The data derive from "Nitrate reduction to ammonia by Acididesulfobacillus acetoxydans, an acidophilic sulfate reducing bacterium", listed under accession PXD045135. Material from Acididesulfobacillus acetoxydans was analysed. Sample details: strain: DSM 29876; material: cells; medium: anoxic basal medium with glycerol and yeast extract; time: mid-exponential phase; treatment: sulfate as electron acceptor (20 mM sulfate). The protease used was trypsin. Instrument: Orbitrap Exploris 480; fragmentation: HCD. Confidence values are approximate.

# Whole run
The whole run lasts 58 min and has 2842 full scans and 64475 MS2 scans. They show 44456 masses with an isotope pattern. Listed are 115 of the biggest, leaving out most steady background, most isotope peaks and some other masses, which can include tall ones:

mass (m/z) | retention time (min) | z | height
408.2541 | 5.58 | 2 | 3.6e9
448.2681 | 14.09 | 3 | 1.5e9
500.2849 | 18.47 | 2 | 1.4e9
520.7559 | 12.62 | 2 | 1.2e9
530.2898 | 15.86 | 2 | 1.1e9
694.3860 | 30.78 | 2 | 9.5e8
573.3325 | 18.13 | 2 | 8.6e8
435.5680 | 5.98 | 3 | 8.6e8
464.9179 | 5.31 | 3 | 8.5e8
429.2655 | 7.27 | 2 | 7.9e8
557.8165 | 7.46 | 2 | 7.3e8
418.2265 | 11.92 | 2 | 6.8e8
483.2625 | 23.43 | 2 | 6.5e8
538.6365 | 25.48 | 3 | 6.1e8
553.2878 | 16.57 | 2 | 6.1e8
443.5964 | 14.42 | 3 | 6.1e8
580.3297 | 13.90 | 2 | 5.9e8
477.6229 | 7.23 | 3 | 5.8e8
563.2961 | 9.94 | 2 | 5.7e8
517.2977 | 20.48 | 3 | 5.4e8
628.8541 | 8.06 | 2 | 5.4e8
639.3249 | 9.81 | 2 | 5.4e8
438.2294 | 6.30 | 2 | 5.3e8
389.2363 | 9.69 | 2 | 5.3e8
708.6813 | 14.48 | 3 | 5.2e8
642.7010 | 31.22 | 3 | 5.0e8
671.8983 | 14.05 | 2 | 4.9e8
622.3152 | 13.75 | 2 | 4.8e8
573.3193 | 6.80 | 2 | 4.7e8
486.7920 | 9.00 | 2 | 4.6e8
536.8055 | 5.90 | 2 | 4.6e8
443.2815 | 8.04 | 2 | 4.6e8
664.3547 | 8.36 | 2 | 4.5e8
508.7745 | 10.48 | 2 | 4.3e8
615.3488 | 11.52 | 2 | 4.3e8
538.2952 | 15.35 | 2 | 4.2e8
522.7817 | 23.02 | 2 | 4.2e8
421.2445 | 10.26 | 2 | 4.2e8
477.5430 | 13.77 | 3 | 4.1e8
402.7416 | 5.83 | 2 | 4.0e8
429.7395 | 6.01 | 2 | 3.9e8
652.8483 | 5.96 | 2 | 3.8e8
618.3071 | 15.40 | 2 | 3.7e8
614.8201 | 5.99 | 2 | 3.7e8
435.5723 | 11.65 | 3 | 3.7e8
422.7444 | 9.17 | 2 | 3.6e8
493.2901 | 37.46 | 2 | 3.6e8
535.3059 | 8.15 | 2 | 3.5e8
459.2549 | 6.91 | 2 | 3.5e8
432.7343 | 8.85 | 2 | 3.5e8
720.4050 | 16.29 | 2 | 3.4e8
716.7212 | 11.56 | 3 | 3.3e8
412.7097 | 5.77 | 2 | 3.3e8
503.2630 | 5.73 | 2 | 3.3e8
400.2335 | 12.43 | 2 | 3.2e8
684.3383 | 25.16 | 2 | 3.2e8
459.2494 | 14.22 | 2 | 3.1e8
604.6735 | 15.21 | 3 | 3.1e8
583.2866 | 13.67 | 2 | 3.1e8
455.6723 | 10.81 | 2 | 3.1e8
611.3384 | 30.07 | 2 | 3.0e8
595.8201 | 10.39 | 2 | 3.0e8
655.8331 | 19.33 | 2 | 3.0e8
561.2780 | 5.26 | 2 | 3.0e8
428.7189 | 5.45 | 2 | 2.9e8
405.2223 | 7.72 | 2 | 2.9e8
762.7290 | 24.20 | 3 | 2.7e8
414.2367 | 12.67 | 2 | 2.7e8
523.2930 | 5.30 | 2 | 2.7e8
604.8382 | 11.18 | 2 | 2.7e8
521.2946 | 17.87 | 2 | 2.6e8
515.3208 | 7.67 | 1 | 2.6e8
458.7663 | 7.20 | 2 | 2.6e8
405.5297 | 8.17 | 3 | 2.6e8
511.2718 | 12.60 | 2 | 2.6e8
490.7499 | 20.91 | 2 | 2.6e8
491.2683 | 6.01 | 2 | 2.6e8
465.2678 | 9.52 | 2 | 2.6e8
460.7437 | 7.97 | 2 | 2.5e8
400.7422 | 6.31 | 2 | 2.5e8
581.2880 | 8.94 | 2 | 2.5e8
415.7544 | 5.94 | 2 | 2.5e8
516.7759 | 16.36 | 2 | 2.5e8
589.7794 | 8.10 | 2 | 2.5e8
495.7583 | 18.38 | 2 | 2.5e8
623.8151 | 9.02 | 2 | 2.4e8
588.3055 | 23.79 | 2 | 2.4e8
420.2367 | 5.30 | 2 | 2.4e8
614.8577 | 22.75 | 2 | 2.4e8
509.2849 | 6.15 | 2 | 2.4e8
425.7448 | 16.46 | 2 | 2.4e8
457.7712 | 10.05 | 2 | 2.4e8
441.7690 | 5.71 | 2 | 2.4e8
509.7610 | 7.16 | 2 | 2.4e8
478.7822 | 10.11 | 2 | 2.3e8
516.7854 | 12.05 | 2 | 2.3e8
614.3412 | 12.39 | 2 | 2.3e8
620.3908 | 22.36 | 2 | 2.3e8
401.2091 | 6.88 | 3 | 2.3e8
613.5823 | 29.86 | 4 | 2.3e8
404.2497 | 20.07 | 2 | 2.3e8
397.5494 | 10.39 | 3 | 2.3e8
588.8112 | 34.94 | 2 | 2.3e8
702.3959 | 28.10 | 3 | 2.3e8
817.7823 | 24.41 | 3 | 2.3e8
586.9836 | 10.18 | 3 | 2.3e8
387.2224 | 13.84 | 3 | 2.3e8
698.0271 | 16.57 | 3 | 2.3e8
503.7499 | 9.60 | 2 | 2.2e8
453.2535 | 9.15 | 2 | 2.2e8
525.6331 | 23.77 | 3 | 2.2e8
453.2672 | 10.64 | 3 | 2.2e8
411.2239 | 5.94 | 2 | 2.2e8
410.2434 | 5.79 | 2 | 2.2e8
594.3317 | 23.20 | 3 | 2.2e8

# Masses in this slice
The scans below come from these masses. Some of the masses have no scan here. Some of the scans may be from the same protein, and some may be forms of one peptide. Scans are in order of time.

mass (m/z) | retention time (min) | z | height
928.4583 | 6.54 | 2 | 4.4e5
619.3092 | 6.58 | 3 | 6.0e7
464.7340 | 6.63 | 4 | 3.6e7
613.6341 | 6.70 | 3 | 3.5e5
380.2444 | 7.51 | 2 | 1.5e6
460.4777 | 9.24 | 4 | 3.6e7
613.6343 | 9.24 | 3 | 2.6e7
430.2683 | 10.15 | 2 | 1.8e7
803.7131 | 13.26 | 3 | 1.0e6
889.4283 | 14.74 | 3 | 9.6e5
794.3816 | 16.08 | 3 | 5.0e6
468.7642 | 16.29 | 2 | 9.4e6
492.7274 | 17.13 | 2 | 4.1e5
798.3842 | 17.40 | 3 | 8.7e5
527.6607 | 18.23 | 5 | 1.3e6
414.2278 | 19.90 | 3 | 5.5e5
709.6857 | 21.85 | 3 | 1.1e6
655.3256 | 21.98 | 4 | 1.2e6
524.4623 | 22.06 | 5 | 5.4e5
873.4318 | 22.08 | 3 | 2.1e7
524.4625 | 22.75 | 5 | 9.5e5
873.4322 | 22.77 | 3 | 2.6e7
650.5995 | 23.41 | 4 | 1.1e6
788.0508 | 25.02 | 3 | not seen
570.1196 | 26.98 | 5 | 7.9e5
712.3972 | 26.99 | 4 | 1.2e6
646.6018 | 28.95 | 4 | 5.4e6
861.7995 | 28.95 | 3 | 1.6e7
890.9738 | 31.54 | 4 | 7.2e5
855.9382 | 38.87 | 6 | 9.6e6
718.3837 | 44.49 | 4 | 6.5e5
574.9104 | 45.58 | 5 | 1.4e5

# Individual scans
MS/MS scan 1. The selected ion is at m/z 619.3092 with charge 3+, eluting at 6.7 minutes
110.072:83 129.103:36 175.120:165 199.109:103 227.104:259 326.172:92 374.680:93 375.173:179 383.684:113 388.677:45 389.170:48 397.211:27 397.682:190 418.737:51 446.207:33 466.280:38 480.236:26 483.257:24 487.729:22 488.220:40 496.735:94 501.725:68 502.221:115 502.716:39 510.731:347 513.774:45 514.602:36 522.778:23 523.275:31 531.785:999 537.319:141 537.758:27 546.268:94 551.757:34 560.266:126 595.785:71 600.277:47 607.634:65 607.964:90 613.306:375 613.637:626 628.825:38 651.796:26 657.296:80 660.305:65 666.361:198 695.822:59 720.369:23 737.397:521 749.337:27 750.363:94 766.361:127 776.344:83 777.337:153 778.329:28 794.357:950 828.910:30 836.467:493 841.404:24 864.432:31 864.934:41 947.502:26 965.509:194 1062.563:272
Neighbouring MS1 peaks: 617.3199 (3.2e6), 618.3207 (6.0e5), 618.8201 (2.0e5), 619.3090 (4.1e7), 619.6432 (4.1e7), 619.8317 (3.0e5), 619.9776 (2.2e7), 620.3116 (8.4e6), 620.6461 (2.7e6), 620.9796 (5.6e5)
Proposed peptides:
1. QADREGHPEVAEAYKR (almost certain, 99%)
Protein: Ferritin- like diiron domain protein (DEACI_0288, A0A8S0WDX7)
Ion assignments:
imm(H)	110.072
y1	175.120
PE-CO internal	199.109
PE internal	227.104
PEV internal	326.172
b7-H2O²⁺	388.677
b7-NH3²⁺	389.170
PEVA internal	397.211
b7²⁺	397.682
y7²⁺	418.737
b8²⁺	446.207
y3	466.280
REGH internal	480.236
y8²⁺	483.257
b9-H2O²⁺	501.725
b9-NH3²⁺	502.221
b9²⁺	510.731
y13³⁺	514.602
y9-H2O²⁺	522.778
y9-NH3²⁺	523.275
y9²⁺	531.785
y4	537.319
b10-NH3²⁺	551.757
b10²⁺	560.266
b11²⁺	595.785
b5	600.277
precursor-H2O³⁺	613.306
precursor-NH3³⁺	613.637
y11²⁺	628.825
b12-NH3²⁺	651.796
b6	657.296
b12²⁺	660.305
y5	666.361
b13²⁺	695.822
y6-NH3	720.369
y6	737.397
a7	766.361
b7-H2O	776.344
b7-NH3	777.337
b7	794.357
y14²⁺	828.910
y7	836.467
b15²⁺	841.404
y15²⁺	864.432
y15²⁺ M+1	864.934
y8-H2O	947.502
y8	965.509
y9	1062.563

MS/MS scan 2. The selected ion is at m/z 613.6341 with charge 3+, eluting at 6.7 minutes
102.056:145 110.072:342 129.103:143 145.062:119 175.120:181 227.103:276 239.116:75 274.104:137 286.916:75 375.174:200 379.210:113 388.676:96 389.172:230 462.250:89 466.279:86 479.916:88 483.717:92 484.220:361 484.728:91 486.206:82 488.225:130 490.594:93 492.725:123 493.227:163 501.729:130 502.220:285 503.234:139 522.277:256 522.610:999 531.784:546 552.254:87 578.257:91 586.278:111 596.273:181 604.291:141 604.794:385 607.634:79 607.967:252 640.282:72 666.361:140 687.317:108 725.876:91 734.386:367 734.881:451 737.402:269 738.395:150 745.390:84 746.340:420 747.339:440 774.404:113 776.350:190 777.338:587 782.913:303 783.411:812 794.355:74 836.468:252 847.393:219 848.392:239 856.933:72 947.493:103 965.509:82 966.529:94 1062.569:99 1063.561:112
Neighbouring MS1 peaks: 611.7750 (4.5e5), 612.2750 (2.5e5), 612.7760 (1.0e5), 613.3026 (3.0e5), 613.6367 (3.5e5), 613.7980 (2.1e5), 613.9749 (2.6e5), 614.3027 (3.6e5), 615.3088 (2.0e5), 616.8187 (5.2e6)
Against scan 1, this peptide measures about 17.03 Da lighter. The peaks in common include that scan's y1, y3, y5, y6, y7, y8, y9 and y9²⁺. Moved by the same mass, divided by the ion's charge: scan 1's b6 to 640.282, b7 to 777.338, b7²⁺ to 389.172, b9²⁺ to 502.220, b13²⁺ to 687.317.
Proposed peptides:
1. (-17.03)-QADREGHPEVAEAYKR (highly likely, 90%)
Protein: Ferritin- like diiron domain protein (DEACI_0288, A0A8S0WDX7)
Ion assignments:
imm(E)	102.056
imm(H)	110.072
y1	175.120
b7²⁺	389.172
y3	466.279
b9²⁺	502.220
y9²⁺	531.784
b11-H2O²⁺	578.257
precursor-H2O³⁺	607.634
precursor-NH3³⁺	607.967
b6	640.282
y5	666.361
b13²⁺	687.317
y6	737.402
b7	777.338
y7	836.468
y8-H2O	947.493
y8	965.509
y9	1062.569

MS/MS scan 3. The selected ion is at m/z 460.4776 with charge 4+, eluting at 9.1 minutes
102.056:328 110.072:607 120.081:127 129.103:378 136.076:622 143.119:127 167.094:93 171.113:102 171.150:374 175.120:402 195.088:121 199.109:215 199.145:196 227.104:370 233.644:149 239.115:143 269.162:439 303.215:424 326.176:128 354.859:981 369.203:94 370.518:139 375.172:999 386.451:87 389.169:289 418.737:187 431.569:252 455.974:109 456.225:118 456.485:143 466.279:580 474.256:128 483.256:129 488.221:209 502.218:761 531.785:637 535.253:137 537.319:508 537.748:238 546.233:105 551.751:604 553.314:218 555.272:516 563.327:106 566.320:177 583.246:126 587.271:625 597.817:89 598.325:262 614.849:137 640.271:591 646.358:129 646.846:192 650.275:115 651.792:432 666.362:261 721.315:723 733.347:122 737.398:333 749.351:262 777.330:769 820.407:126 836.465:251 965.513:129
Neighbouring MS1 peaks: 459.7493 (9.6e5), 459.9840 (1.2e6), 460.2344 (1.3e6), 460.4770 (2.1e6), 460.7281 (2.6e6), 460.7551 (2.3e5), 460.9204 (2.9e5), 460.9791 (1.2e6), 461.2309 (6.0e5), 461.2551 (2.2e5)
Same neutral mass as scan 2, in a different charge state, but 2 min later. Shared peaks include scan 2's b9²⁺, y1, y3, y5, y6, y7, y8 and y9²⁺.
Proposed peptides:
1. (-17.03)-QADREGHPEVAEAYKR (almost certain, 99%)
Protein: Ferritin- like diiron domain protein (DEACI_0288, A0A8S0WDX7)
Ion assignments:
imm(E)	102.056
imm(H)	110.072
imm(Y)	136.076
VA-CO internal	143.119
GH-CO internal	167.094
VA internal	171.113
y1	175.120
GH internal	195.088
PE-CO internal	199.109
PE internal	227.104
y3²⁺	233.644
y4²⁺	269.162
y2	303.215
y9³⁺	354.859
y6²⁺	369.203
b7²⁺	389.169
y7²⁺	418.737
precursor-H2O⁴⁺	455.974
precursor-NH3⁴⁺	456.225
y3	466.279
y8-H2O²⁺	474.256
y8²⁺	483.256
b9²⁺	502.218
y9²⁺	531.785
y4	537.319
b10²⁺	551.751
b5	583.246
b11²⁺	587.271
b6	640.271
b12²⁺	651.792
y5	666.362
y6	737.398
b7	777.330
y7	836.465
y8	965.513

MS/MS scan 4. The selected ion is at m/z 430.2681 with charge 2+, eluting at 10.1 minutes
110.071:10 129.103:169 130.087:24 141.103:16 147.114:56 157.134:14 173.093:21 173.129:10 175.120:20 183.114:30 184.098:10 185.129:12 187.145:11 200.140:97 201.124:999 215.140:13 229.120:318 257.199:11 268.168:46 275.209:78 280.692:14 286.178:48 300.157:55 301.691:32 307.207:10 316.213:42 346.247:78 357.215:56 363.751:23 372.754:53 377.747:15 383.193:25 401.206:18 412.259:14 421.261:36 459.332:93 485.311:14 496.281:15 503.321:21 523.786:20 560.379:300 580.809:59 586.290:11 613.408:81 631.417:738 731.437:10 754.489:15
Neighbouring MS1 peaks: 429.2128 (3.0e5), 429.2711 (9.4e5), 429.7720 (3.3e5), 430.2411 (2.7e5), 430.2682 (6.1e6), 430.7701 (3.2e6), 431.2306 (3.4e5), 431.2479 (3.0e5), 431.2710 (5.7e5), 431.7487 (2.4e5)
Proposed peptides:
1. DLATLAKK (almost certain, 99%)
Protein: Ferritin- like diiron domain protein (DEACI_0288, A0A8S0WDX7)
Ion assignments:
y1-H2O	129.103
y1-NH3	130.087
y1	147.114
LA-CO internal	157.134
AT internal	173.093
LA internal	185.129
TL-CO internal	187.145
AK internal	200.140
a2	201.124
TL internal	215.140
b2	229.120
y2-H2O	257.199
LAT-H2O internal	268.168
y2	275.209
y5²⁺	280.692
LAT internal	286.178
b3	300.157
y6-H2O²⁺	307.207
y6²⁺	316.213
y3	346.247
b7²⁺	357.215
y7-H2O²⁺	363.751
y7²⁺	372.754
b4-H2O	383.193
b4	401.206
precursor-H2O²⁺	421.261
y4	459.332
b5-H2O	496.281
y5	560.379
y6-H2O	613.408
y6	631.417

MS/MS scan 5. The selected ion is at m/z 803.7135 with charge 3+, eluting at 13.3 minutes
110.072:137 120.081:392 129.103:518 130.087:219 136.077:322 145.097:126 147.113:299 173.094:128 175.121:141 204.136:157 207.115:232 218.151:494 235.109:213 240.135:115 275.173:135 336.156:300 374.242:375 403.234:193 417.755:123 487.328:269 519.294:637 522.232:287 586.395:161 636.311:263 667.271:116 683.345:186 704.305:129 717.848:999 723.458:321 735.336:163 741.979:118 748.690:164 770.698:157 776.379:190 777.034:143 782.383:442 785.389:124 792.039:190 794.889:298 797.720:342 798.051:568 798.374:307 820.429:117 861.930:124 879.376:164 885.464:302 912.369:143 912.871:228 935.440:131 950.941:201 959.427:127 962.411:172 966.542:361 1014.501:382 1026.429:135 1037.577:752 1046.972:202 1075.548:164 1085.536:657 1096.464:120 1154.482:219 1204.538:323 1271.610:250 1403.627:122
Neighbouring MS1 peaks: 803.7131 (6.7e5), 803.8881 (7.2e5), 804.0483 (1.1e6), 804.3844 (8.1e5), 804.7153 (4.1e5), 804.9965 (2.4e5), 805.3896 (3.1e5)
Proposed peptides:
1. FSEKNESGM(+15.99)QW(+31.99)ADQHVIGVAK (highly likely, 90%)
Protein: Ferritin- like diiron domain protein (DEACI_0288, A0A8S0WDX7)
Ion assignments:
imm(H)	110.072
imm(F)	120.081
y1-H2O	129.103
y1-NH3	130.087
y1	147.113
a2	207.115
y2	218.151
b2	235.109
a3	336.156
y4	374.242
y5	487.328
y10²⁺	519.294
y6	586.395
y12-H2O²⁺	683.345
y7	723.458
b6	735.336
precursor-CH4SO³⁺	782.383
y14-H2O²⁺	785.389
precursor-H2O³⁺	797.720
precursor-H2O³⁺ M+1	798.051
b8	879.376
b15²⁺	912.369
b15²⁺ M+1	912.871
y17-NH3²⁺	950.941
y9	966.542
y18-H2O²⁺	1014.501
b9	1026.429
y10	1037.577
b18²⁺	1046.972
b10	1154.482

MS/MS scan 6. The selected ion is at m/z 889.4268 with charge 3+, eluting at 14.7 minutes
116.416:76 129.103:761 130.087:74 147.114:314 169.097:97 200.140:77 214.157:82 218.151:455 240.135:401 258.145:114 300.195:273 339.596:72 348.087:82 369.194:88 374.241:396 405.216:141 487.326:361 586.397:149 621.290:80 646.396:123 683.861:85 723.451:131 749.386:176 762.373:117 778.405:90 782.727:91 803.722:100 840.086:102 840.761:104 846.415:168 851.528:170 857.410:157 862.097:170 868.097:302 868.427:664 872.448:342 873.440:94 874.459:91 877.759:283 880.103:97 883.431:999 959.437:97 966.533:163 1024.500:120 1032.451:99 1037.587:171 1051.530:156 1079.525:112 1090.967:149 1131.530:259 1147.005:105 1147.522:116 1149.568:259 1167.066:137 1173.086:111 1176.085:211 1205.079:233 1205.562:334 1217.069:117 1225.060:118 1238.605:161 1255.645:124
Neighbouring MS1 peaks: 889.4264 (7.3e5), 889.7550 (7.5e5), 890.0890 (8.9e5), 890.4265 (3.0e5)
Compared with scan 5, this peptide measures about 257.14 Da heavier. The peaks in common include that scan's y1, y2, y4, y5, y6, y7, y9 and y10.
Proposed peptides:
1. EKFSEKNESGM(+15.99)QW(+31.99)ADQHVIGVAK (highly likely, 90%)
Protein: Ferritin- like diiron domain protein (DEACI_0288, A0A8S0WDX7)
Ion assignments:
y1-H2O	129.103
y1-NH3	130.087
y1	147.114
y2-H2O	200.140
y2	218.151
b2-H2O	240.135
b2	258.145
y3-NH3	300.195
y4	374.241
b3	405.216
y5	487.326
y6	586.397
b5	621.290
y7	723.451
b6	749.386
b7-NH3	846.415
precursor-CH4SO³⁺	868.097
precursor-CH4SO³⁺ M+1	868.427
precursor-H2O³⁺	883.431
y17²⁺	959.437
y9	966.533
y10	1037.587
y20²⁺	1131.530
b19²⁺	1147.005
y21²⁺	1205.079
b21²⁺	1225.060
y11-NH3	1238.605
y11	1255.645

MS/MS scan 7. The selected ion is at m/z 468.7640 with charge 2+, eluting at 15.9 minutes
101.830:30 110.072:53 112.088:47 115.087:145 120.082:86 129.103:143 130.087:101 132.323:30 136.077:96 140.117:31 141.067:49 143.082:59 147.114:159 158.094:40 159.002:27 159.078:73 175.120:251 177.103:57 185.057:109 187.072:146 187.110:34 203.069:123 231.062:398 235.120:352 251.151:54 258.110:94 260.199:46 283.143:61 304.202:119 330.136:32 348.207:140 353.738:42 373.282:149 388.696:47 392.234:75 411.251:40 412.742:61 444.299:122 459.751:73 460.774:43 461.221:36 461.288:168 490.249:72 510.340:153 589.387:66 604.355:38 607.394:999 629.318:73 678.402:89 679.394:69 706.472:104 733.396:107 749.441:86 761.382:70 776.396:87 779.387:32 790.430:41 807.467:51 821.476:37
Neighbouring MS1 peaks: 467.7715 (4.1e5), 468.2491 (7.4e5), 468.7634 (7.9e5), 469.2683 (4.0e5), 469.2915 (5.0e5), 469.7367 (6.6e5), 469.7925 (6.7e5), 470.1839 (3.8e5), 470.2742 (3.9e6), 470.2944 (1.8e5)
Proposed peptides:
1. DDVPHLLK (almost certain, 99%)
Protein: Uncharacterized protein (DEACI_1604, A0A8S0WXG5)
Ion assignments:
imm(H)	110.072
y1-H2O	129.103
y1-NH3	130.087
y1	147.114
a2	203.069
b2	231.062
PH internal	235.120
HL internal	251.151
y2	260.199
y5²⁺	304.202
b3	330.136
PHL internal	348.207
y6²⁺	353.738
y3	373.282
y7²⁺	411.251
precursor-H2O²⁺	459.751
PHLL internal	461.288
y4	510.340
y5	607.394
y6	706.472
y7	821.476

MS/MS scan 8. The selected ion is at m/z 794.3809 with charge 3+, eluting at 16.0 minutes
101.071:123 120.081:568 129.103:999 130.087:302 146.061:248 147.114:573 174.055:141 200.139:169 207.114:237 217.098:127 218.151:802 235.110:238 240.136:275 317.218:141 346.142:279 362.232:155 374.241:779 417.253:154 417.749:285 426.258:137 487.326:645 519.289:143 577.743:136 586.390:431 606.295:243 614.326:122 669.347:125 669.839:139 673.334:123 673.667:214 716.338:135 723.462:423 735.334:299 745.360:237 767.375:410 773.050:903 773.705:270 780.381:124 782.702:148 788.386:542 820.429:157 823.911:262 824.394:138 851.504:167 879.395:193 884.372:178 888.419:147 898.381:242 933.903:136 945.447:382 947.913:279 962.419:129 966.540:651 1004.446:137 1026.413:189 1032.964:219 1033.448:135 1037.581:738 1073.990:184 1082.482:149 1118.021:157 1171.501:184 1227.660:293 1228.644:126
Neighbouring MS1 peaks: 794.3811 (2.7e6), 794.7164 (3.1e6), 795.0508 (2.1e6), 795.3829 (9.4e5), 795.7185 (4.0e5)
Against scan 5, this peptide measures about 28.00 Da lighter. Shared peaks include that scan's y2, y4, y5, y6, y7, y9, y10 and y10²⁺. Shifted by that mass, divided by the ion's charge: scan 5's b15²⁺ to 898.381, b18²⁺ to 1032.964.
Proposed peptides:
1. FSEKNESGM(+15.99)QW(+3.99)ADQHVIGVAK (highly likely, 90%)
Protein: Ferritin- like diiron domain protein (DEACI_0288, A0A8S0WDX7)
Ion assignments:
imm(Q)	101.071
imm(F)	120.081
y1-H2O	129.103
y1-NH3	130.087
y1	147.114
y2-H2O	200.139
a2	207.114
b2-H2O	217.098
y2	218.151
b2	235.110
y3	317.218
b3-H2O	346.142
y7²⁺	362.232
y4	374.241
y8-NH3²⁺	417.749
y8²⁺	426.258
y5	487.326
y10²⁺	519.289
b10²⁺	577.743
y6	586.390
b5	606.295
y11²⁺	614.326
y12-H2O²⁺	669.347
y12-NH3²⁺	669.839
y18³⁺	673.334
y18³⁺ M+1	673.667
y7	723.462
b6	735.334
y20³⁺	745.360
precursor-CH4SO³⁺	773.050
y14²⁺	780.381
precursor-H2O³⁺	788.386
y15²⁺	823.911
y8	851.504
b8	879.395
y16²⁺	888.419
b15²⁺	898.381
y17²⁺	945.447
b16²⁺	947.913
b9-CH4SO	962.419
y9	966.540
b17²⁺	1004.446
b9	1026.413
b18²⁺	1032.964
y10	1037.581
b19-NH3²⁺	1073.990
b19²⁺	1082.482
b20²⁺	1118.021
y11	1227.660

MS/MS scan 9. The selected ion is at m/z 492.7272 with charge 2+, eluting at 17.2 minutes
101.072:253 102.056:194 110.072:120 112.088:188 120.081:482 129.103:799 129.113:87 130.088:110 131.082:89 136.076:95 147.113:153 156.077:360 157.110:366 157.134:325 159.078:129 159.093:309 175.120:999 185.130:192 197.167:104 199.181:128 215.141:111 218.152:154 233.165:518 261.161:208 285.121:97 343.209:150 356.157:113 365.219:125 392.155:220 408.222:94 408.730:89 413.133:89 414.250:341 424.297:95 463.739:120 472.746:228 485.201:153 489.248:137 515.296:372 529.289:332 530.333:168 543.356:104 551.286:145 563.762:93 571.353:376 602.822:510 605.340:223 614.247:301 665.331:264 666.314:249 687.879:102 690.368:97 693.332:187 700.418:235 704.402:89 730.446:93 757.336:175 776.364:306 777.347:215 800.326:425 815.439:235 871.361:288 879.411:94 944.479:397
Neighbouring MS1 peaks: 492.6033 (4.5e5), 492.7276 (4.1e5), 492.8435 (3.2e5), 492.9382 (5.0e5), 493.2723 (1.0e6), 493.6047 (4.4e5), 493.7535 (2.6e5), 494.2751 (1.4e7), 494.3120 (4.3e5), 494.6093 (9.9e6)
Proposed peptides:
1. IAWEEAEH (almost certain, 99%)
Protein: Ferritin- like diiron domain protein (DEACI_0288, A0A8S0WDX7)
Ion assignments:
imm(E)	102.056
imm(H)	110.072
y1	156.077
a2	157.134
imm(W)	159.093
b2	185.130
y2	285.121
y3	356.157
y4	485.201
y5	614.247
y6	800.326
y7	871.361

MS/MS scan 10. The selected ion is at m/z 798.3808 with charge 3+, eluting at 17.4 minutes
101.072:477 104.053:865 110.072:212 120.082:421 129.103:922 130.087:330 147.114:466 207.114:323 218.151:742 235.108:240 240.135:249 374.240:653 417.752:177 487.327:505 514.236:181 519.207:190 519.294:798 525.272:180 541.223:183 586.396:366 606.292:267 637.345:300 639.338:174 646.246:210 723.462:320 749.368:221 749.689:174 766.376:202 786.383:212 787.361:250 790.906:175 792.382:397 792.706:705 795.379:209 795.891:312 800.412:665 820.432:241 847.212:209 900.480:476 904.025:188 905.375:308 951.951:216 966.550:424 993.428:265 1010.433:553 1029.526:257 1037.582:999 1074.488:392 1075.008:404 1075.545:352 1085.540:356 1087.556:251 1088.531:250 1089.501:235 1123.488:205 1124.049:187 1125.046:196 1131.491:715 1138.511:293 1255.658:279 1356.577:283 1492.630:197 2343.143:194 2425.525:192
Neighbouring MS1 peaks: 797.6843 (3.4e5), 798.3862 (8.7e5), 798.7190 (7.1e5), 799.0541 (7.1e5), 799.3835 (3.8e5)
Relative to scan 5, this peptide measures about 16.00 Da lighter. Shared peaks include scan 5's y2, y4, y5, y6, y7, y9, y10 and y10²⁺. Moved by the same mass: that scan's b9 to 1010.433.
Proposed peptides:
1. FSEKNESGMQW(+31.99)ADQHVIGVAK (highly likely, 90%)
Protein: Ferritin- like diiron domain protein (DEACI_0288, A0A8S0WDX7)
Ion assignments:
imm(Q)	101.072
imm(M)	104.053
imm(H)	110.072
imm(F)	120.082
y1-H2O	129.103
y1-NH3	130.087
y1	147.114
a2	207.114
y2	218.151
b2	235.108
y4	374.240
y8-NH3²⁺	417.752
y5	487.327
y10²⁺	519.294
y6	586.396
b5	606.292
y7	723.462
y13-NH3²⁺	749.368
precursor-H2O³⁺	792.382
precursor-NH3³⁺	792.706
y9	966.550
b9	1010.433
y10	1037.582
y11	1255.658

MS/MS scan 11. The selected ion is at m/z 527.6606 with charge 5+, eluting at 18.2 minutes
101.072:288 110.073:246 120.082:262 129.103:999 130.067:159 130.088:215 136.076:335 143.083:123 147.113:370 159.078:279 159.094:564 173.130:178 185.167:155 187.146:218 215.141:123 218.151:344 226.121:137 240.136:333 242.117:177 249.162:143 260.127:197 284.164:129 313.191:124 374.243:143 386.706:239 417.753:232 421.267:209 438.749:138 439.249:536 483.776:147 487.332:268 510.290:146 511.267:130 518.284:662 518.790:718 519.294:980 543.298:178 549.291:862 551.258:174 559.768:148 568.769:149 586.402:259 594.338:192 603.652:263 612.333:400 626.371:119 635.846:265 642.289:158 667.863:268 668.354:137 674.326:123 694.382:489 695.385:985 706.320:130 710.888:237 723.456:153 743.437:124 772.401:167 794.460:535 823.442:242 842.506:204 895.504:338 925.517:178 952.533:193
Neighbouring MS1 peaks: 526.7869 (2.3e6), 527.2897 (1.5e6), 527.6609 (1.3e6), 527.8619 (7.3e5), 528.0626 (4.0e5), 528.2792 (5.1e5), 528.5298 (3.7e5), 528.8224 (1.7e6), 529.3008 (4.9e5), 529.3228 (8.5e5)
Compared with scan 6, this peptide measures about 31.99 Da lighter. Recurring here: that scan's y1, y2, y4, y5, y6 and y7.
Proposed peptides:
1. EKFSEKNESGM(+15.99)QWADQHVIGVAK (almost certain, 99%)
Protein: Ferritin- like diiron domain protein (DEACI_0288, A0A8S0WDX7)
Ion assignments:
imm(Q)	101.072
imm(H)	110.073
imm(F)	120.082
y1-H2O	129.103
y1-NH3	130.088
y1	147.113
imm(W)	159.094
y2	218.151
b2-H2O	240.136
y4	374.243
y8-NH3²⁺	417.753
y9²⁺	483.776
y5	487.332
y10-H2O²⁺	510.290
y10²⁺	519.294
b10-H2O²⁺	559.768
b10²⁺	568.769
y6	586.402
y11²⁺	612.333
b11²⁺	642.289
b12²⁺	706.320
y7	723.456

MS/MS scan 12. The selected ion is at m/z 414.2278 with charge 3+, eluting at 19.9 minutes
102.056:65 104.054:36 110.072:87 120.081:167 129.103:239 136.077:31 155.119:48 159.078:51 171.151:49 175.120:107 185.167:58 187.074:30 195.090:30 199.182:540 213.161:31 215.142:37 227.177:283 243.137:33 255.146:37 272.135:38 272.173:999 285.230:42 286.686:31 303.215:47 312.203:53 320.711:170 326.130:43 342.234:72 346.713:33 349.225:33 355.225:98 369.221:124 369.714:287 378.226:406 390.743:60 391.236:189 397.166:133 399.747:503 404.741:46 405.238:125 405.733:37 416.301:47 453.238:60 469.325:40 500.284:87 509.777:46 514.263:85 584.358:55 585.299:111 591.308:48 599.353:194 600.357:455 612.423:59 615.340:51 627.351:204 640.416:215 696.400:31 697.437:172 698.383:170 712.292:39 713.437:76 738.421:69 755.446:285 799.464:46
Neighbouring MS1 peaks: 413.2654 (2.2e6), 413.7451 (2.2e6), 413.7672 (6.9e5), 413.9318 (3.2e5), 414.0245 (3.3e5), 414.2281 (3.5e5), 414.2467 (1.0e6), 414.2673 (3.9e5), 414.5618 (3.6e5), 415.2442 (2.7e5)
Proposed peptides:
1. HGMAFQ(-17.03)GLLKR (about even, 40%)
Protein: Ferritin- like diiron domain protein (DEACI_0288, A0A8S0WDX7), if the peptide is right
Ion assignments:
imm(M)	104.054
imm(H)	110.072
imm(F)	120.081
y1	175.120
b2	195.090
y2	303.215
b3	326.130
y6²⁺	349.225
b4	397.166
y3	416.301
y6	697.437
b7	712.292

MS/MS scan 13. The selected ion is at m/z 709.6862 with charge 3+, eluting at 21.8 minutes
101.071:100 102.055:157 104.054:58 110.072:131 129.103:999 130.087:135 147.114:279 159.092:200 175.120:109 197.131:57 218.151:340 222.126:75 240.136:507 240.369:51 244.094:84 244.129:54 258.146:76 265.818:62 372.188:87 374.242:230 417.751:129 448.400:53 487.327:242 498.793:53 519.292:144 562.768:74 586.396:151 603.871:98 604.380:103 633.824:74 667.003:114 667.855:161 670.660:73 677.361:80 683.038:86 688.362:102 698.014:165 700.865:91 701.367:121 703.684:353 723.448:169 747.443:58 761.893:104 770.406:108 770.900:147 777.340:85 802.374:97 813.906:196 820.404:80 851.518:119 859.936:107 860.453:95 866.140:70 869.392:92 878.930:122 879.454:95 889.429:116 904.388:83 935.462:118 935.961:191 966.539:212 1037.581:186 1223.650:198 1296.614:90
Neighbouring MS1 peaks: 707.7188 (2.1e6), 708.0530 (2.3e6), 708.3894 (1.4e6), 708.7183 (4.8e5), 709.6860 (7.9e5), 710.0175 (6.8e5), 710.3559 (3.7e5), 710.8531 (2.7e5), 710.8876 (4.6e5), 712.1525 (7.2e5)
Compared with scan 10, the neutral mass is about 266.08 Da lighter. The peaks in common include that scan's y2, y4, y5, y6, y7, y9, y10 and y10²⁺.
Proposed peptides:
1. EKNESGMQWADQHVIGVAK (almost certain, 99%)
Protein: Ferritin- like diiron domain protein (DEACI_0288, A0A8S0WDX7)
Ion assignments:
imm(Q)	101.071
a1	102.055
imm(M)	104.054
imm(H)	110.072
y1-H2O	129.103
y1-NH3	130.087
y1	147.114
imm(W)	159.092
y2	218.151
b2-H2O	240.136
NE internal	244.094
b2	258.146
b3	372.188
y4	374.242
y8-NH3²⁺	417.751
y5	487.327
y10²⁺	519.292
y6	586.396
y12-NH3²⁺	667.855
precursor-H2O³⁺	703.684
y7	723.448
y15²⁺	813.906
y8	851.518
b8	904.388
y17²⁺	935.462
y17²⁺ M+1	935.961
y9	966.539
y10	1037.581
y11	1223.650

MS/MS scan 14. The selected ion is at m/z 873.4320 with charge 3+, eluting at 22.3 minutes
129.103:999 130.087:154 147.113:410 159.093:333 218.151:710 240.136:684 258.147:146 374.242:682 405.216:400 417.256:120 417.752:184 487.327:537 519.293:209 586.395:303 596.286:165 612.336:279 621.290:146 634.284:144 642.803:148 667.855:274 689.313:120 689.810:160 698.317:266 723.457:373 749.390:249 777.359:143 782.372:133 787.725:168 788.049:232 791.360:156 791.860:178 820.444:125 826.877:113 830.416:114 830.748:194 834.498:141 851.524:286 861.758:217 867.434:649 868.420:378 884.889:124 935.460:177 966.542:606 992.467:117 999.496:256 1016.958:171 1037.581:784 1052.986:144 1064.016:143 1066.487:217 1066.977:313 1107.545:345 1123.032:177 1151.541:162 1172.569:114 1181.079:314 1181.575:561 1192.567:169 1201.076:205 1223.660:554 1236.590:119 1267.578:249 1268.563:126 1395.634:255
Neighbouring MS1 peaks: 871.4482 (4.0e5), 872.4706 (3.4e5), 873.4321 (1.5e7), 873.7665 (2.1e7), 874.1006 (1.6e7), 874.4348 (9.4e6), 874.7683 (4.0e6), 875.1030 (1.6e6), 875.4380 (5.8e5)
Against scan 11, this peptide measures about 15.99 Da lighter. The peaks in common include scan 11's y1, y2, y4, y5, y6, y7, y10²⁺ and y11²⁺. Moved by the same mass, divided by the ion's charge: that scan's b11²⁺ to 634.284, b12²⁺ to 698.317.
Proposed peptides:
1. EKFSEKNESGMQWADQHVIGVAK (almost certain, 99%)
Protein: Ferritin- like diiron domain protein (DEACI_0288, A0A8S0WDX7)
Ion assignments:
y1-H2O	129.103
y1-NH3	130.087
y1	147.113
imm(W)	159.093
y2	218.151
b2-H2O	240.136
b2	258.147
y4	374.242
b3	405.216
y8-NH3²⁺	417.752
y5	487.327
y10²⁺	519.293
y6	586.395
y11²⁺	612.336
b5	621.290
b11²⁺	634.284
y12-NH3²⁺	667.855
b12-H2O²⁺	689.313
b12-NH3²⁺	689.810
b12²⁺	698.317
y7	723.457
b6	749.390
y21³⁺	787.725
b13²⁺	791.360
b13²⁺ M+1	791.860
b14²⁺	826.877
y22³⁺	830.416
y22³⁺ M+1	830.748
y8-NH3	834.498
y8	851.524
precursor-H2O³⁺	867.434
y17²⁺	935.460
y9	966.542
b8	992.467
y18²⁺	999.496
b17²⁺	1016.958
y10	1037.581
y19²⁺	1064.016
b18²⁺	1066.487
y20²⁺	1107.545
b19²⁺	1123.032
b20²⁺	1151.541
y21-NH3²⁺	1172.569
y21²⁺	1181.079
y21²⁺ M+1	1181.575
b21-NH3²⁺	1192.567
b21²⁺	1201.076
y11	1223.660
b22²⁺	1236.590
b11	1267.578
b12	1395.634

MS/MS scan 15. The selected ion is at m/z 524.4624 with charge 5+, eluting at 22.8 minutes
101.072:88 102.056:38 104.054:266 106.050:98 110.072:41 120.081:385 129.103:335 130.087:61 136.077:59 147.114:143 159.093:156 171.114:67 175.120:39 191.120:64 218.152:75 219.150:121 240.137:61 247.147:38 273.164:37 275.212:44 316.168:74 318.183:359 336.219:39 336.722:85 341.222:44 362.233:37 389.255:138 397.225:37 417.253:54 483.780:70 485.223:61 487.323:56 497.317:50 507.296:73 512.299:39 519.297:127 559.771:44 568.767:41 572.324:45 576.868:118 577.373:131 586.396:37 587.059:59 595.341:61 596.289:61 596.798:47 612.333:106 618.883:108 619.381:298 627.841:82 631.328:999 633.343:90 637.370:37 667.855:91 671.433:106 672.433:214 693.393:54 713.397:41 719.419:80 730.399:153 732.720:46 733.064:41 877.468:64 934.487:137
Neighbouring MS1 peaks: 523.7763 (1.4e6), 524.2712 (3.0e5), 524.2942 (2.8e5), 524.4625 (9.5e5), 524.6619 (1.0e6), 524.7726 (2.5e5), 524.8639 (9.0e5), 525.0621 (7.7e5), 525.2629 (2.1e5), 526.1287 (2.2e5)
Same neutral mass as scan 14, at another charge and at about the same time. Recurring here: that scan's y1, y2, y5, y6, y10²⁺ and y11²⁺.
Proposed peptides:
1. EKFSEKNESGMQWADQHVIGVAK (highly likely, 90%)
Protein: Ferritin- like diiron domain protein (DEACI_0288, A0A8S0WDX7)
Ion assignments:
imm(Q)	101.072
a1	102.056
imm(M)	104.054
imm(H)	110.072
imm(F)	120.081
y1-H2O	129.103
y1-NH3	130.087
y1	147.114
imm(W)	159.093
y2	218.152
b2-H2O	240.137
IGVA internal	341.222
y7²⁺	362.233
y9²⁺	483.780
y5	487.323
y10²⁺	519.297
b10-H2O²⁺	559.771
b10²⁺	568.767
y6	586.396
y11²⁺	612.333
y12-NH3²⁺	667.855

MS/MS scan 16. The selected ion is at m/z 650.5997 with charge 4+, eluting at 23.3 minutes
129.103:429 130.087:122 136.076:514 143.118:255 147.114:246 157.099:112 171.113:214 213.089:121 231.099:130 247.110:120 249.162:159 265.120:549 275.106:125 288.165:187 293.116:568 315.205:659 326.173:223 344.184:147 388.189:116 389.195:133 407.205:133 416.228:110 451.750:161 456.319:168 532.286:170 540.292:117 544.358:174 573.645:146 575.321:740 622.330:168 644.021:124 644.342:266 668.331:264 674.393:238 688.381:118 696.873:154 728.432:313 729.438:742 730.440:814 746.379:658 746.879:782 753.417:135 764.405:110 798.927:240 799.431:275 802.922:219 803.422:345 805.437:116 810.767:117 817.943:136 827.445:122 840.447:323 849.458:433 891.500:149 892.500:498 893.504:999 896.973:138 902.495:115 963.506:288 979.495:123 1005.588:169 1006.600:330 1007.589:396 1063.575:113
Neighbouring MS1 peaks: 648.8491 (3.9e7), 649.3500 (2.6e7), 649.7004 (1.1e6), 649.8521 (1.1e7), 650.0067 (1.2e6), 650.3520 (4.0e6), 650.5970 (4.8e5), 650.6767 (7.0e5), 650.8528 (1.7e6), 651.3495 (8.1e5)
Proposed peptides:
1. AVLDKM(+15.99)EAQLRPVETPMVPYPAK (highly likely, 90%)
Protein: Uncharacterized protein (DEACI_1604, A0A8S0WXG5)
Ion assignments:
y1-H2O	129.103
y1-NH3	130.087
imm(Y)	136.076
a2	143.118
y1	147.114
b2	171.113
y5²⁺	288.165
y3	315.205
PVE internal	326.173
y8²⁺	451.750
y5	575.321
y6	674.393
b14²⁺	798.927
y14²⁺	799.431
y7	805.437
b15-H2O²⁺	840.447
b15²⁺	849.458
y8	902.495
b17²⁺	963.506

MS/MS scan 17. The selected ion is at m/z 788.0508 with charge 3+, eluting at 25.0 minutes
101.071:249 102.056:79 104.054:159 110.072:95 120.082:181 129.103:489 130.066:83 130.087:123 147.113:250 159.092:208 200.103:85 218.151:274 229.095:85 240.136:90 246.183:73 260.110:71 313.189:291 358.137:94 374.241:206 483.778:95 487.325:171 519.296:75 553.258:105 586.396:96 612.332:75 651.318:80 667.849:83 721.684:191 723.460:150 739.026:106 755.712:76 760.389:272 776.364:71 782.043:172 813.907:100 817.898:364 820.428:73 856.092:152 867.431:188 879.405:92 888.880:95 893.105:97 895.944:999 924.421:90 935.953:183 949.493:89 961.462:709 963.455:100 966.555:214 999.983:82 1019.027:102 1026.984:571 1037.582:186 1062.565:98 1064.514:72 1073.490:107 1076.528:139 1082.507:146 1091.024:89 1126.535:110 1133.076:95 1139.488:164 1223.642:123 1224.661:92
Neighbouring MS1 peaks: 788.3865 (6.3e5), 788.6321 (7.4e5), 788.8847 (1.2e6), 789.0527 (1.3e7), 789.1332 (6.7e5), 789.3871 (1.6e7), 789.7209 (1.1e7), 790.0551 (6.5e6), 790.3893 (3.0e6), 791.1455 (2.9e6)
Against scan 10, the neutral mass is about 30.99 Da lighter. The peaks in common include that scan's y2, y4, y5, y6, y7, y9, y10 and y10²⁺.
Proposed peptides:
1. FSEKN(+0.98)ESGMQWADQHVIGVAK (highly likely, 90%)
2. FSEKNESGMQ(+0.98)WADQHVIGVAK (less likely, 5%)
These differ only in where the modification sits.
Protein: Ferritin- like diiron domain protein (DEACI_0288, A0A8S0WDX7)
Ion assignments, taking the likeliest candidate:
imm(Q)	101.071
imm(E)	102.056
imm(M)	104.054
imm(H)	110.072
imm(F)	120.082
y1-H2O	129.103
y1-NH3	130.087
y1	147.113
imm(W)	159.092
y2	218.151
y4	374.241
y9²⁺	483.778
y5	487.325
y10²⁺	519.296
y6	586.396
y11²⁺	612.332
y12-NH3²⁺	667.849
y7	723.460
y20³⁺	739.026
precursor-H2O³⁺	782.043
y15²⁺	813.907
b15²⁺	888.880
y17²⁺	935.953
y9-NH3	949.493
y9	966.555
y18²⁺	999.983
y10	1037.582
y19²⁺	1064.514
b10	1139.488
y11	1223.642

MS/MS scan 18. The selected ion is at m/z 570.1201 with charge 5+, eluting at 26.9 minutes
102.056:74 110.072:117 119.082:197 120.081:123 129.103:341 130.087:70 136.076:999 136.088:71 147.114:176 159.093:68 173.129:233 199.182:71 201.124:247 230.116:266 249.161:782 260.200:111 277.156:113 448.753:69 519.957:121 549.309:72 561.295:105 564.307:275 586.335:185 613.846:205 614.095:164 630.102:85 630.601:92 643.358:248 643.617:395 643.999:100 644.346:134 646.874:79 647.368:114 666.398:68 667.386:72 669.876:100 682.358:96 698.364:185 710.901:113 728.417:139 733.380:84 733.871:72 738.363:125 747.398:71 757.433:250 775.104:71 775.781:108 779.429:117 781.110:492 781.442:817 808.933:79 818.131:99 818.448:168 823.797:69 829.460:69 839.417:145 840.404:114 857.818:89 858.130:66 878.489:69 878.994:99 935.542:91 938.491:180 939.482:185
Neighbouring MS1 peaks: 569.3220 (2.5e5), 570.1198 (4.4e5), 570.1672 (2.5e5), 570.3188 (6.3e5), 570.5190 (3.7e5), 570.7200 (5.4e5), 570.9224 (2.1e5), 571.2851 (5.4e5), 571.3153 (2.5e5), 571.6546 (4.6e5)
Proposed peptides:
1. YITQASGEKLVVHQLSRDDVPHLLK (almost certain, 99%)
Protein: Uncharacterized protein (DEACI_1604, A0A8S0WXG5)
Ion assignments:
imm(E)	102.056
imm(H)	110.072
y1-H2O	129.103
y1-NH3	130.087
imm(Y)	136.076
y1	147.114
a2	249.161
y2	260.200
b2	277.156
y13³⁺	519.957
y11²⁺	646.874
y17³⁺	666.398
y12²⁺	710.901
y19³⁺	728.417
b20³⁺	747.398
y20³⁺	757.433
y13²⁺	779.429
y21³⁺	781.110
y21³⁺ M+1	781.442
y22³⁺	823.797

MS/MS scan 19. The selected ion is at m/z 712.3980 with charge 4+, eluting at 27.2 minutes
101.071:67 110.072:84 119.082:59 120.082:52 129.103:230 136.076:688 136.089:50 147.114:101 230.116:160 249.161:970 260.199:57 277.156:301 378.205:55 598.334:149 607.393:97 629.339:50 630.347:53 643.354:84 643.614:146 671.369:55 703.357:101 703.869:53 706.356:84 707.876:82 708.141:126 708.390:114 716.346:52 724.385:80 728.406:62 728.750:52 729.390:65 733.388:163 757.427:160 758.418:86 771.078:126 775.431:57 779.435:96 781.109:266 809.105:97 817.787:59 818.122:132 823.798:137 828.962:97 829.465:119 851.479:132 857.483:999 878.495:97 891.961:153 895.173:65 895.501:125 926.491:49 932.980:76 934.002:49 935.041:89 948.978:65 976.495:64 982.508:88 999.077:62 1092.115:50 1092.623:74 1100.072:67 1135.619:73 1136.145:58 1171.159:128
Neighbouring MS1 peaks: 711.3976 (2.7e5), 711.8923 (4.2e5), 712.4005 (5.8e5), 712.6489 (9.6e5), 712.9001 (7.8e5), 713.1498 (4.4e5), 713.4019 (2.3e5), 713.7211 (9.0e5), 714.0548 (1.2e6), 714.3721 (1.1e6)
The same neutral mass as scan 18, at another charge and at about the same time. Shared peaks include scan 18's b2, y1, y2, y13²⁺, y19³⁺, y20³⁺, y21³⁺ and y22³⁺.
Proposed peptides:
1. YITQASGEKLVVHQLSRDDVPHLLK (almost certain, 99%)
Protein: Uncharacterized protein (DEACI_1604, A0A8S0WXG5)
Ion assignments:
imm(Q)	101.071
imm(H)	110.072
y1-H2O	129.103
imm(Y)	136.076
y1	147.114
TQ internal	230.116
a2	249.161
y2	260.199
b2	277.156
b3	378.205
y5	607.393
b7-H2O	703.357
precursor-NH3⁴⁺	708.141
precursor-NH3⁴⁺ M+1	708.390
y19³⁺	728.406
y20³⁺	757.427
y13²⁺	779.435
y21³⁺	781.109
y22³⁺	823.798
y14²⁺	828.962
y14²⁺ M+1	829.465
y23³⁺	857.483
y15²⁺	878.495
y24³⁺	895.173
y24³⁺ M+1	895.501
y16²⁺	935.041
y17²⁺	999.077
y19²⁺	1092.115
y9	1092.623
y20²⁺	1135.619
y21²⁺	1171.159

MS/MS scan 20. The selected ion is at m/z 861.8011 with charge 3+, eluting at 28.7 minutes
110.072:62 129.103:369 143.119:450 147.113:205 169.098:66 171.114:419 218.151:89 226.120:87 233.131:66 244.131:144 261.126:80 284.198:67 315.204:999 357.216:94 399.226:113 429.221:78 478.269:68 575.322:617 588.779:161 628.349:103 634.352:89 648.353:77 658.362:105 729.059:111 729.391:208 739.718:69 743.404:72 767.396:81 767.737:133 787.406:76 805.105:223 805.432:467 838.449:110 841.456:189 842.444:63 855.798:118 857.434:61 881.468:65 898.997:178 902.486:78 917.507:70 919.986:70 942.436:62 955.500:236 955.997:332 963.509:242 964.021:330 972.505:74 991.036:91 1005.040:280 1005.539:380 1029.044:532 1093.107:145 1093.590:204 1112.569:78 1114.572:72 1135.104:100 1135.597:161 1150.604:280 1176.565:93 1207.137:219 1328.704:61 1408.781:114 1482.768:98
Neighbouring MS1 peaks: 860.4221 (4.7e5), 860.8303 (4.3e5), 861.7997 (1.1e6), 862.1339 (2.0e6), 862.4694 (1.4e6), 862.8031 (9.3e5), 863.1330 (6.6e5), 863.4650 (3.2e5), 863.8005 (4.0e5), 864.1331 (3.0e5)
Compared with scan 16, this peptide measures about 15.99 Da lighter. The peaks in common include that scan's b2, y1, y3, y5, y7 and y8. Shifted by that mass, divided by the ion's charge: that scan's b15²⁺ to 841.456, b17²⁺ to 955.500.
Proposed peptides:
1. AVLDKMEAQLRPVETPMVPYPAK (almost certain, 99%)
Protein: Uncharacterized protein (DEACI_1604, A0A8S0WXG5)
Ion assignments:
y1-H2O	129.103
a2	143.119
y1	147.113
PA internal	169.098
b2	171.114
y2	218.151
PY-CO internal	233.131
DK internal	244.131
PY internal	261.126
b3	284.198
y3	315.204
LDK internal	357.216
b4	399.226
TPMV internal	429.221
y4	478.269
y5	575.322
b11²⁺	628.349
b6	658.362
b7	787.406
y7	805.432
b15²⁺	841.456
precursor-H2O³⁺	855.798
b16-NH3²⁺	881.468
y16²⁺	898.997
y8	902.486
b17²⁺	955.500
b17²⁺ M+1	955.997
y17²⁺	963.509
b18²⁺	1005.040
b18²⁺ M+1	1005.539
y18²⁺	1029.044
y10-H2O	1114.572
b20²⁺	1135.104
b20²⁺ M+1	1135.597
y20²⁺	1150.604
y21²⁺	1207.137
y12	1328.704

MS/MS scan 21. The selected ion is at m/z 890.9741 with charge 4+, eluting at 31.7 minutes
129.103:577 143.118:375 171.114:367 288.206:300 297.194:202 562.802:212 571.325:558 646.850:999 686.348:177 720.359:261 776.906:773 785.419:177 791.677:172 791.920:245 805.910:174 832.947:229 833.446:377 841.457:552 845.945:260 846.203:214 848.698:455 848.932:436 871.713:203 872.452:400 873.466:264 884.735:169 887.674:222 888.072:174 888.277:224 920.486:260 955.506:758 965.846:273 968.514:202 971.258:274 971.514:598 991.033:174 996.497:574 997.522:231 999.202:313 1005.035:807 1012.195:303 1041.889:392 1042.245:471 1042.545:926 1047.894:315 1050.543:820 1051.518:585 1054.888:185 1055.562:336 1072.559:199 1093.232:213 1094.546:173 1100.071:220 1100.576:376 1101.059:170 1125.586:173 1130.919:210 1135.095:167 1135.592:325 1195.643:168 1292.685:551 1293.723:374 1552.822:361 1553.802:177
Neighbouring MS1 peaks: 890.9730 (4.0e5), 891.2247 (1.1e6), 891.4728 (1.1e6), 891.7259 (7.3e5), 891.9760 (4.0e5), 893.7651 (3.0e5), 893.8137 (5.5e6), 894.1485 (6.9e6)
Against scan 20, the neutral mass is about 977.49 Da heavier. Shared peaks include scan 20's b2, b15²⁺, b17²⁺, b18²⁺ and b20²⁺. Shifted by that mass: scan 20's y2 to 1195.643 (y11 here), y3 to 1292.685 (y12 here), y5 to 1552.822 (y14 here).
Proposed peptides:
1. AVLDKMEAQLRPVETPMVPYPAKYITQASGEK (highly likely, 90%)
Protein: Uncharacterized protein (DEACI_1604, A0A8S0WXG5)
Ion assignments:
y1-H2O	129.103
a2	143.118
b2	171.114
PAK internal	297.194
y10²⁺	562.802
y12²⁺	646.850
y7	720.359
y14²⁺	776.906
b15-NH3²⁺	832.947
y8	833.446
b15²⁺	841.457
b17²⁺	955.506
y26³⁺	968.514
y18²⁺	991.033
y9	996.497
b18²⁺	1005.035
y27³⁺	1012.195
b28³⁺	1047.894
y28³⁺	1054.888
y29³⁺	1093.232
y30³⁺	1130.919
b20²⁺	1135.095
b20²⁺ M+1	1135.592
y11	1195.643
y12	1292.685
y14	1552.822

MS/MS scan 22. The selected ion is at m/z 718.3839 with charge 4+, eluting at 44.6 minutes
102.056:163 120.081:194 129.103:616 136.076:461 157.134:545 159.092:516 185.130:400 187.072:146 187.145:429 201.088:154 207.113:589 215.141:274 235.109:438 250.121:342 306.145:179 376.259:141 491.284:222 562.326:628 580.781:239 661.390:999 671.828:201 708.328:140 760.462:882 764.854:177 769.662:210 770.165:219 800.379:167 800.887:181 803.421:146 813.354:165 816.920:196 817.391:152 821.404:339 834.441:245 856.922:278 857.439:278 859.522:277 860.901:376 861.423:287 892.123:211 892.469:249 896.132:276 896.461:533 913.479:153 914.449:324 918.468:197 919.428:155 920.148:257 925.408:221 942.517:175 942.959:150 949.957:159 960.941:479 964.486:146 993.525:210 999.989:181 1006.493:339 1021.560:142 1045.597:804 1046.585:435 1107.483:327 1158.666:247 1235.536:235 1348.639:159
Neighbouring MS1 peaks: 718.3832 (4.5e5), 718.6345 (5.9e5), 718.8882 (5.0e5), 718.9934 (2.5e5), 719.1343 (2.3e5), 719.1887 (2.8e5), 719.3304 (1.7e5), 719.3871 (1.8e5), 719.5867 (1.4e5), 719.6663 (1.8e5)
Proposed peptides:
1. IAWEEAEHASKFAELLGEVVVADTKK (highly likely, 90%)
Protein: Ferritin- like diiron domain protein (DEACI_0288, A0A8S0WDX7)
Ion assignments:
imm(E)	102.056
imm(F)	120.081
y1-H2O	129.103
a2	157.134
imm(W)	159.092
b2	185.130
y3	376.259
y4	491.284
y5	562.326
y6	661.390
y7	760.462
b14²⁺	800.379
b14²⁺ M+1	800.887
b15²⁺	856.922
y8	859.522
y24³⁺	896.132
y24³⁺ M+1	896.461
b18²⁺	1006.493
y19²⁺	1021.560
y10	1045.597
y11	1158.666

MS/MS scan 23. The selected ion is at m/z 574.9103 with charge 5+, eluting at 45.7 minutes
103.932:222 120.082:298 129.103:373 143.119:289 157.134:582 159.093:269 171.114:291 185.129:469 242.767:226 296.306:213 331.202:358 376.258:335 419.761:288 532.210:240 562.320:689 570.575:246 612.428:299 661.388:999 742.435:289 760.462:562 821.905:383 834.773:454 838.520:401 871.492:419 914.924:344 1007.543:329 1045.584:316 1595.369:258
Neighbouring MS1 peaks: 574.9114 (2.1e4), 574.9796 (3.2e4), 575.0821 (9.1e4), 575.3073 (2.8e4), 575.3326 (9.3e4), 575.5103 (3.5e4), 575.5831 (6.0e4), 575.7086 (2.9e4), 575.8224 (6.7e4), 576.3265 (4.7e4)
Same neutral mass as scan 22, at another charge. The peaks in common include scan 22's b2, y3, y5, y6, y7 and y10.
Proposed peptides:
1. IAWEEAEHASKFAELLGEVVVADTKK (about even, 60%)
Protein: Ferritin- like diiron domain protein (DEACI_0288, A0A8S0WDX7), if the peptide is right
Ion assignments:
imm(F)	120.082
y1-H2O	129.103
LG-CO internal	143.119
a2	157.134
imm(W)	159.093
LG internal	171.114
b2	185.129
y6²⁺	331.202
y3	376.258
y5	562.320
y6	661.388
y7-H2O	742.435
y7	760.462
y10	1045.584

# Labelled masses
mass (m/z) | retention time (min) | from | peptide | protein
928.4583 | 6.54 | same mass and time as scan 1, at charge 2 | QADREGHPEVAEAYKR | Ferritin- like diiron domain protein (A0A8S0WDX7)
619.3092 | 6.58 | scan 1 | QADREGHPEVAEAYKR | Ferritin- like diiron domain protein (A0A8S0WDX7)
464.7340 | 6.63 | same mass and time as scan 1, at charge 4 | QADREGHPEVAEAYKR | Ferritin- like diiron domain protein (A0A8S0WDX7)
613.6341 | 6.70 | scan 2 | (-17.03)-QADREGHPEVAEAYKR | Ferritin- like diiron domain protein (A0A8S0WDX7)
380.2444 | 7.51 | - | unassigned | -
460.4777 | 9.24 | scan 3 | (-17.03)-QADREGHPEVAEAYKR | Ferritin- like diiron domain protein (A0A8S0WDX7)
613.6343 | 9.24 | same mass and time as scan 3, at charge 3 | (-17.03)-QADREGHPEVAEAYKR | Ferritin- like diiron domain protein (A0A8S0WDX7)
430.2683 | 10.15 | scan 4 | DLATLAKK | Ferritin- like diiron domain protein (A0A8S0WDX7)
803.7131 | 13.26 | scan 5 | FSEKNESGM(+15.99)QW(+31.99)ADQHVIGVAK | Ferritin- like diiron domain protein (A0A8S0WDX7)
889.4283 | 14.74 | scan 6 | EKFSEKNESGM(+15.99)QW(+31.99)ADQHVIGVAK | Ferritin- like diiron domain protein (A0A8S0WDX7)
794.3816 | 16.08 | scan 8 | FSEKNESGM(+15.99)QW(+3.99)ADQHVIGVAK | Ferritin- like diiron domain protein (A0A8S0WDX7)
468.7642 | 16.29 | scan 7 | DDVPHLLK | Uncharacterized protein (A0A8S0WXG5)
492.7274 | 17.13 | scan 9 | IAWEEAEH | Ferritin- like diiron domain protein (A0A8S0WDX7)
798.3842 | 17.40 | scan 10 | FSEKNESGMQW(+31.99)ADQHVIGVAK | Ferritin- like diiron domain protein (A0A8S0WDX7)
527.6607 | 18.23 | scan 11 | EKFSEKNESGM(+15.99)QWADQHVIGVAK | Ferritin- like diiron domain protein (A0A8S0WDX7)
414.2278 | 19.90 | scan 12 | HGMAFQ(-17.03)GLLKR (only a guess) | Ferritin- like diiron domain protein (A0A8S0WDX7), if the peptide is right
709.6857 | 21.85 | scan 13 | EKNESGMQWADQHVIGVAK | Ferritin- like diiron domain protein (A0A8S0WDX7)
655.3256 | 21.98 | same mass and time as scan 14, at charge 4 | EKFSEKNESGMQWADQHVIGVAK | Ferritin- like diiron domain protein (A0A8S0WDX7)
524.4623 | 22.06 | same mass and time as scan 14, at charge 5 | EKFSEKNESGMQWADQHVIGVAK | Ferritin- like diiron domain protein (A0A8S0WDX7)
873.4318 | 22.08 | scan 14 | EKFSEKNESGMQWADQHVIGVAK | Ferritin- like diiron domain protein (A0A8S0WDX7)
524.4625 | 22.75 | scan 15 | EKFSEKNESGMQWADQHVIGVAK | Ferritin- like diiron domain protein (A0A8S0WDX7)
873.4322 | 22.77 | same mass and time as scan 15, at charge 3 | EKFSEKNESGMQWADQHVIGVAK | Ferritin- like diiron domain protein (A0A8S0WDX7)
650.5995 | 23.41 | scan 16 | AVLDKM(+15.99)EAQLRPVETPMVPYPAK | Uncharacterized protein (A0A8S0WXG5)
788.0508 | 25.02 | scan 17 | FSEKN(+0.98)ESGMQWADQHVIGVAK (site uncertain) | Ferritin- like diiron domain protein (A0A8S0WDX7)
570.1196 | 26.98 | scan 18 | YITQASGEKLVVHQLSRDDVPHLLK | Uncharacterized protein (A0A8S0WXG5)
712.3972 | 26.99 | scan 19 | YITQASGEKLVVHQLSRDDVPHLLK | Uncharacterized protein (A0A8S0WXG5)
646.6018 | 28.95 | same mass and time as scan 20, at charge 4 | AVLDKMEAQLRPVETPMVPYPAK | Uncharacterized protein (A0A8S0WXG5)
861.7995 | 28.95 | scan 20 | AVLDKMEAQLRPVETPMVPYPAK | Uncharacterized protein (A0A8S0WXG5)
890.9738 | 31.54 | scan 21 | AVLDKMEAQLRPVETPMVPYPAKYITQASGEK | Uncharacterized protein (A0A8S0WXG5)
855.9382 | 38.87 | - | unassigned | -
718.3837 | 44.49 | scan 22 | IAWEEAEHASKFAELLGEVVVADTKK | Ferritin- like diiron domain protein (A0A8S0WDX7)
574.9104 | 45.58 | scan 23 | IAWEEAEHASKFAELLGEVVVADTKK (uncertain) | Ferritin- like diiron domain protein (A0A8S0WDX7), if the peptide is right

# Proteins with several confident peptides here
- Scans 1, 2, 3, 4, 5, 6, 8, 9, 10, 11, 13, 14, 15, 17 and 22: 7 peptides of Ferritin- like diiron domain protein (DEACI_0288, A0A8S0WDX7). These scans cover residues 30-52, 82-123 and 141-148 of its 180 residues. Scans 12 and 23 may belong here too.
- Scans 7, 16, 18, 19, 20 and 21: 4 peptides of Uncharacterized protein (DEACI_1604, A0A8S0WXG5). These scans cover residues 2-49 of its 227 residues.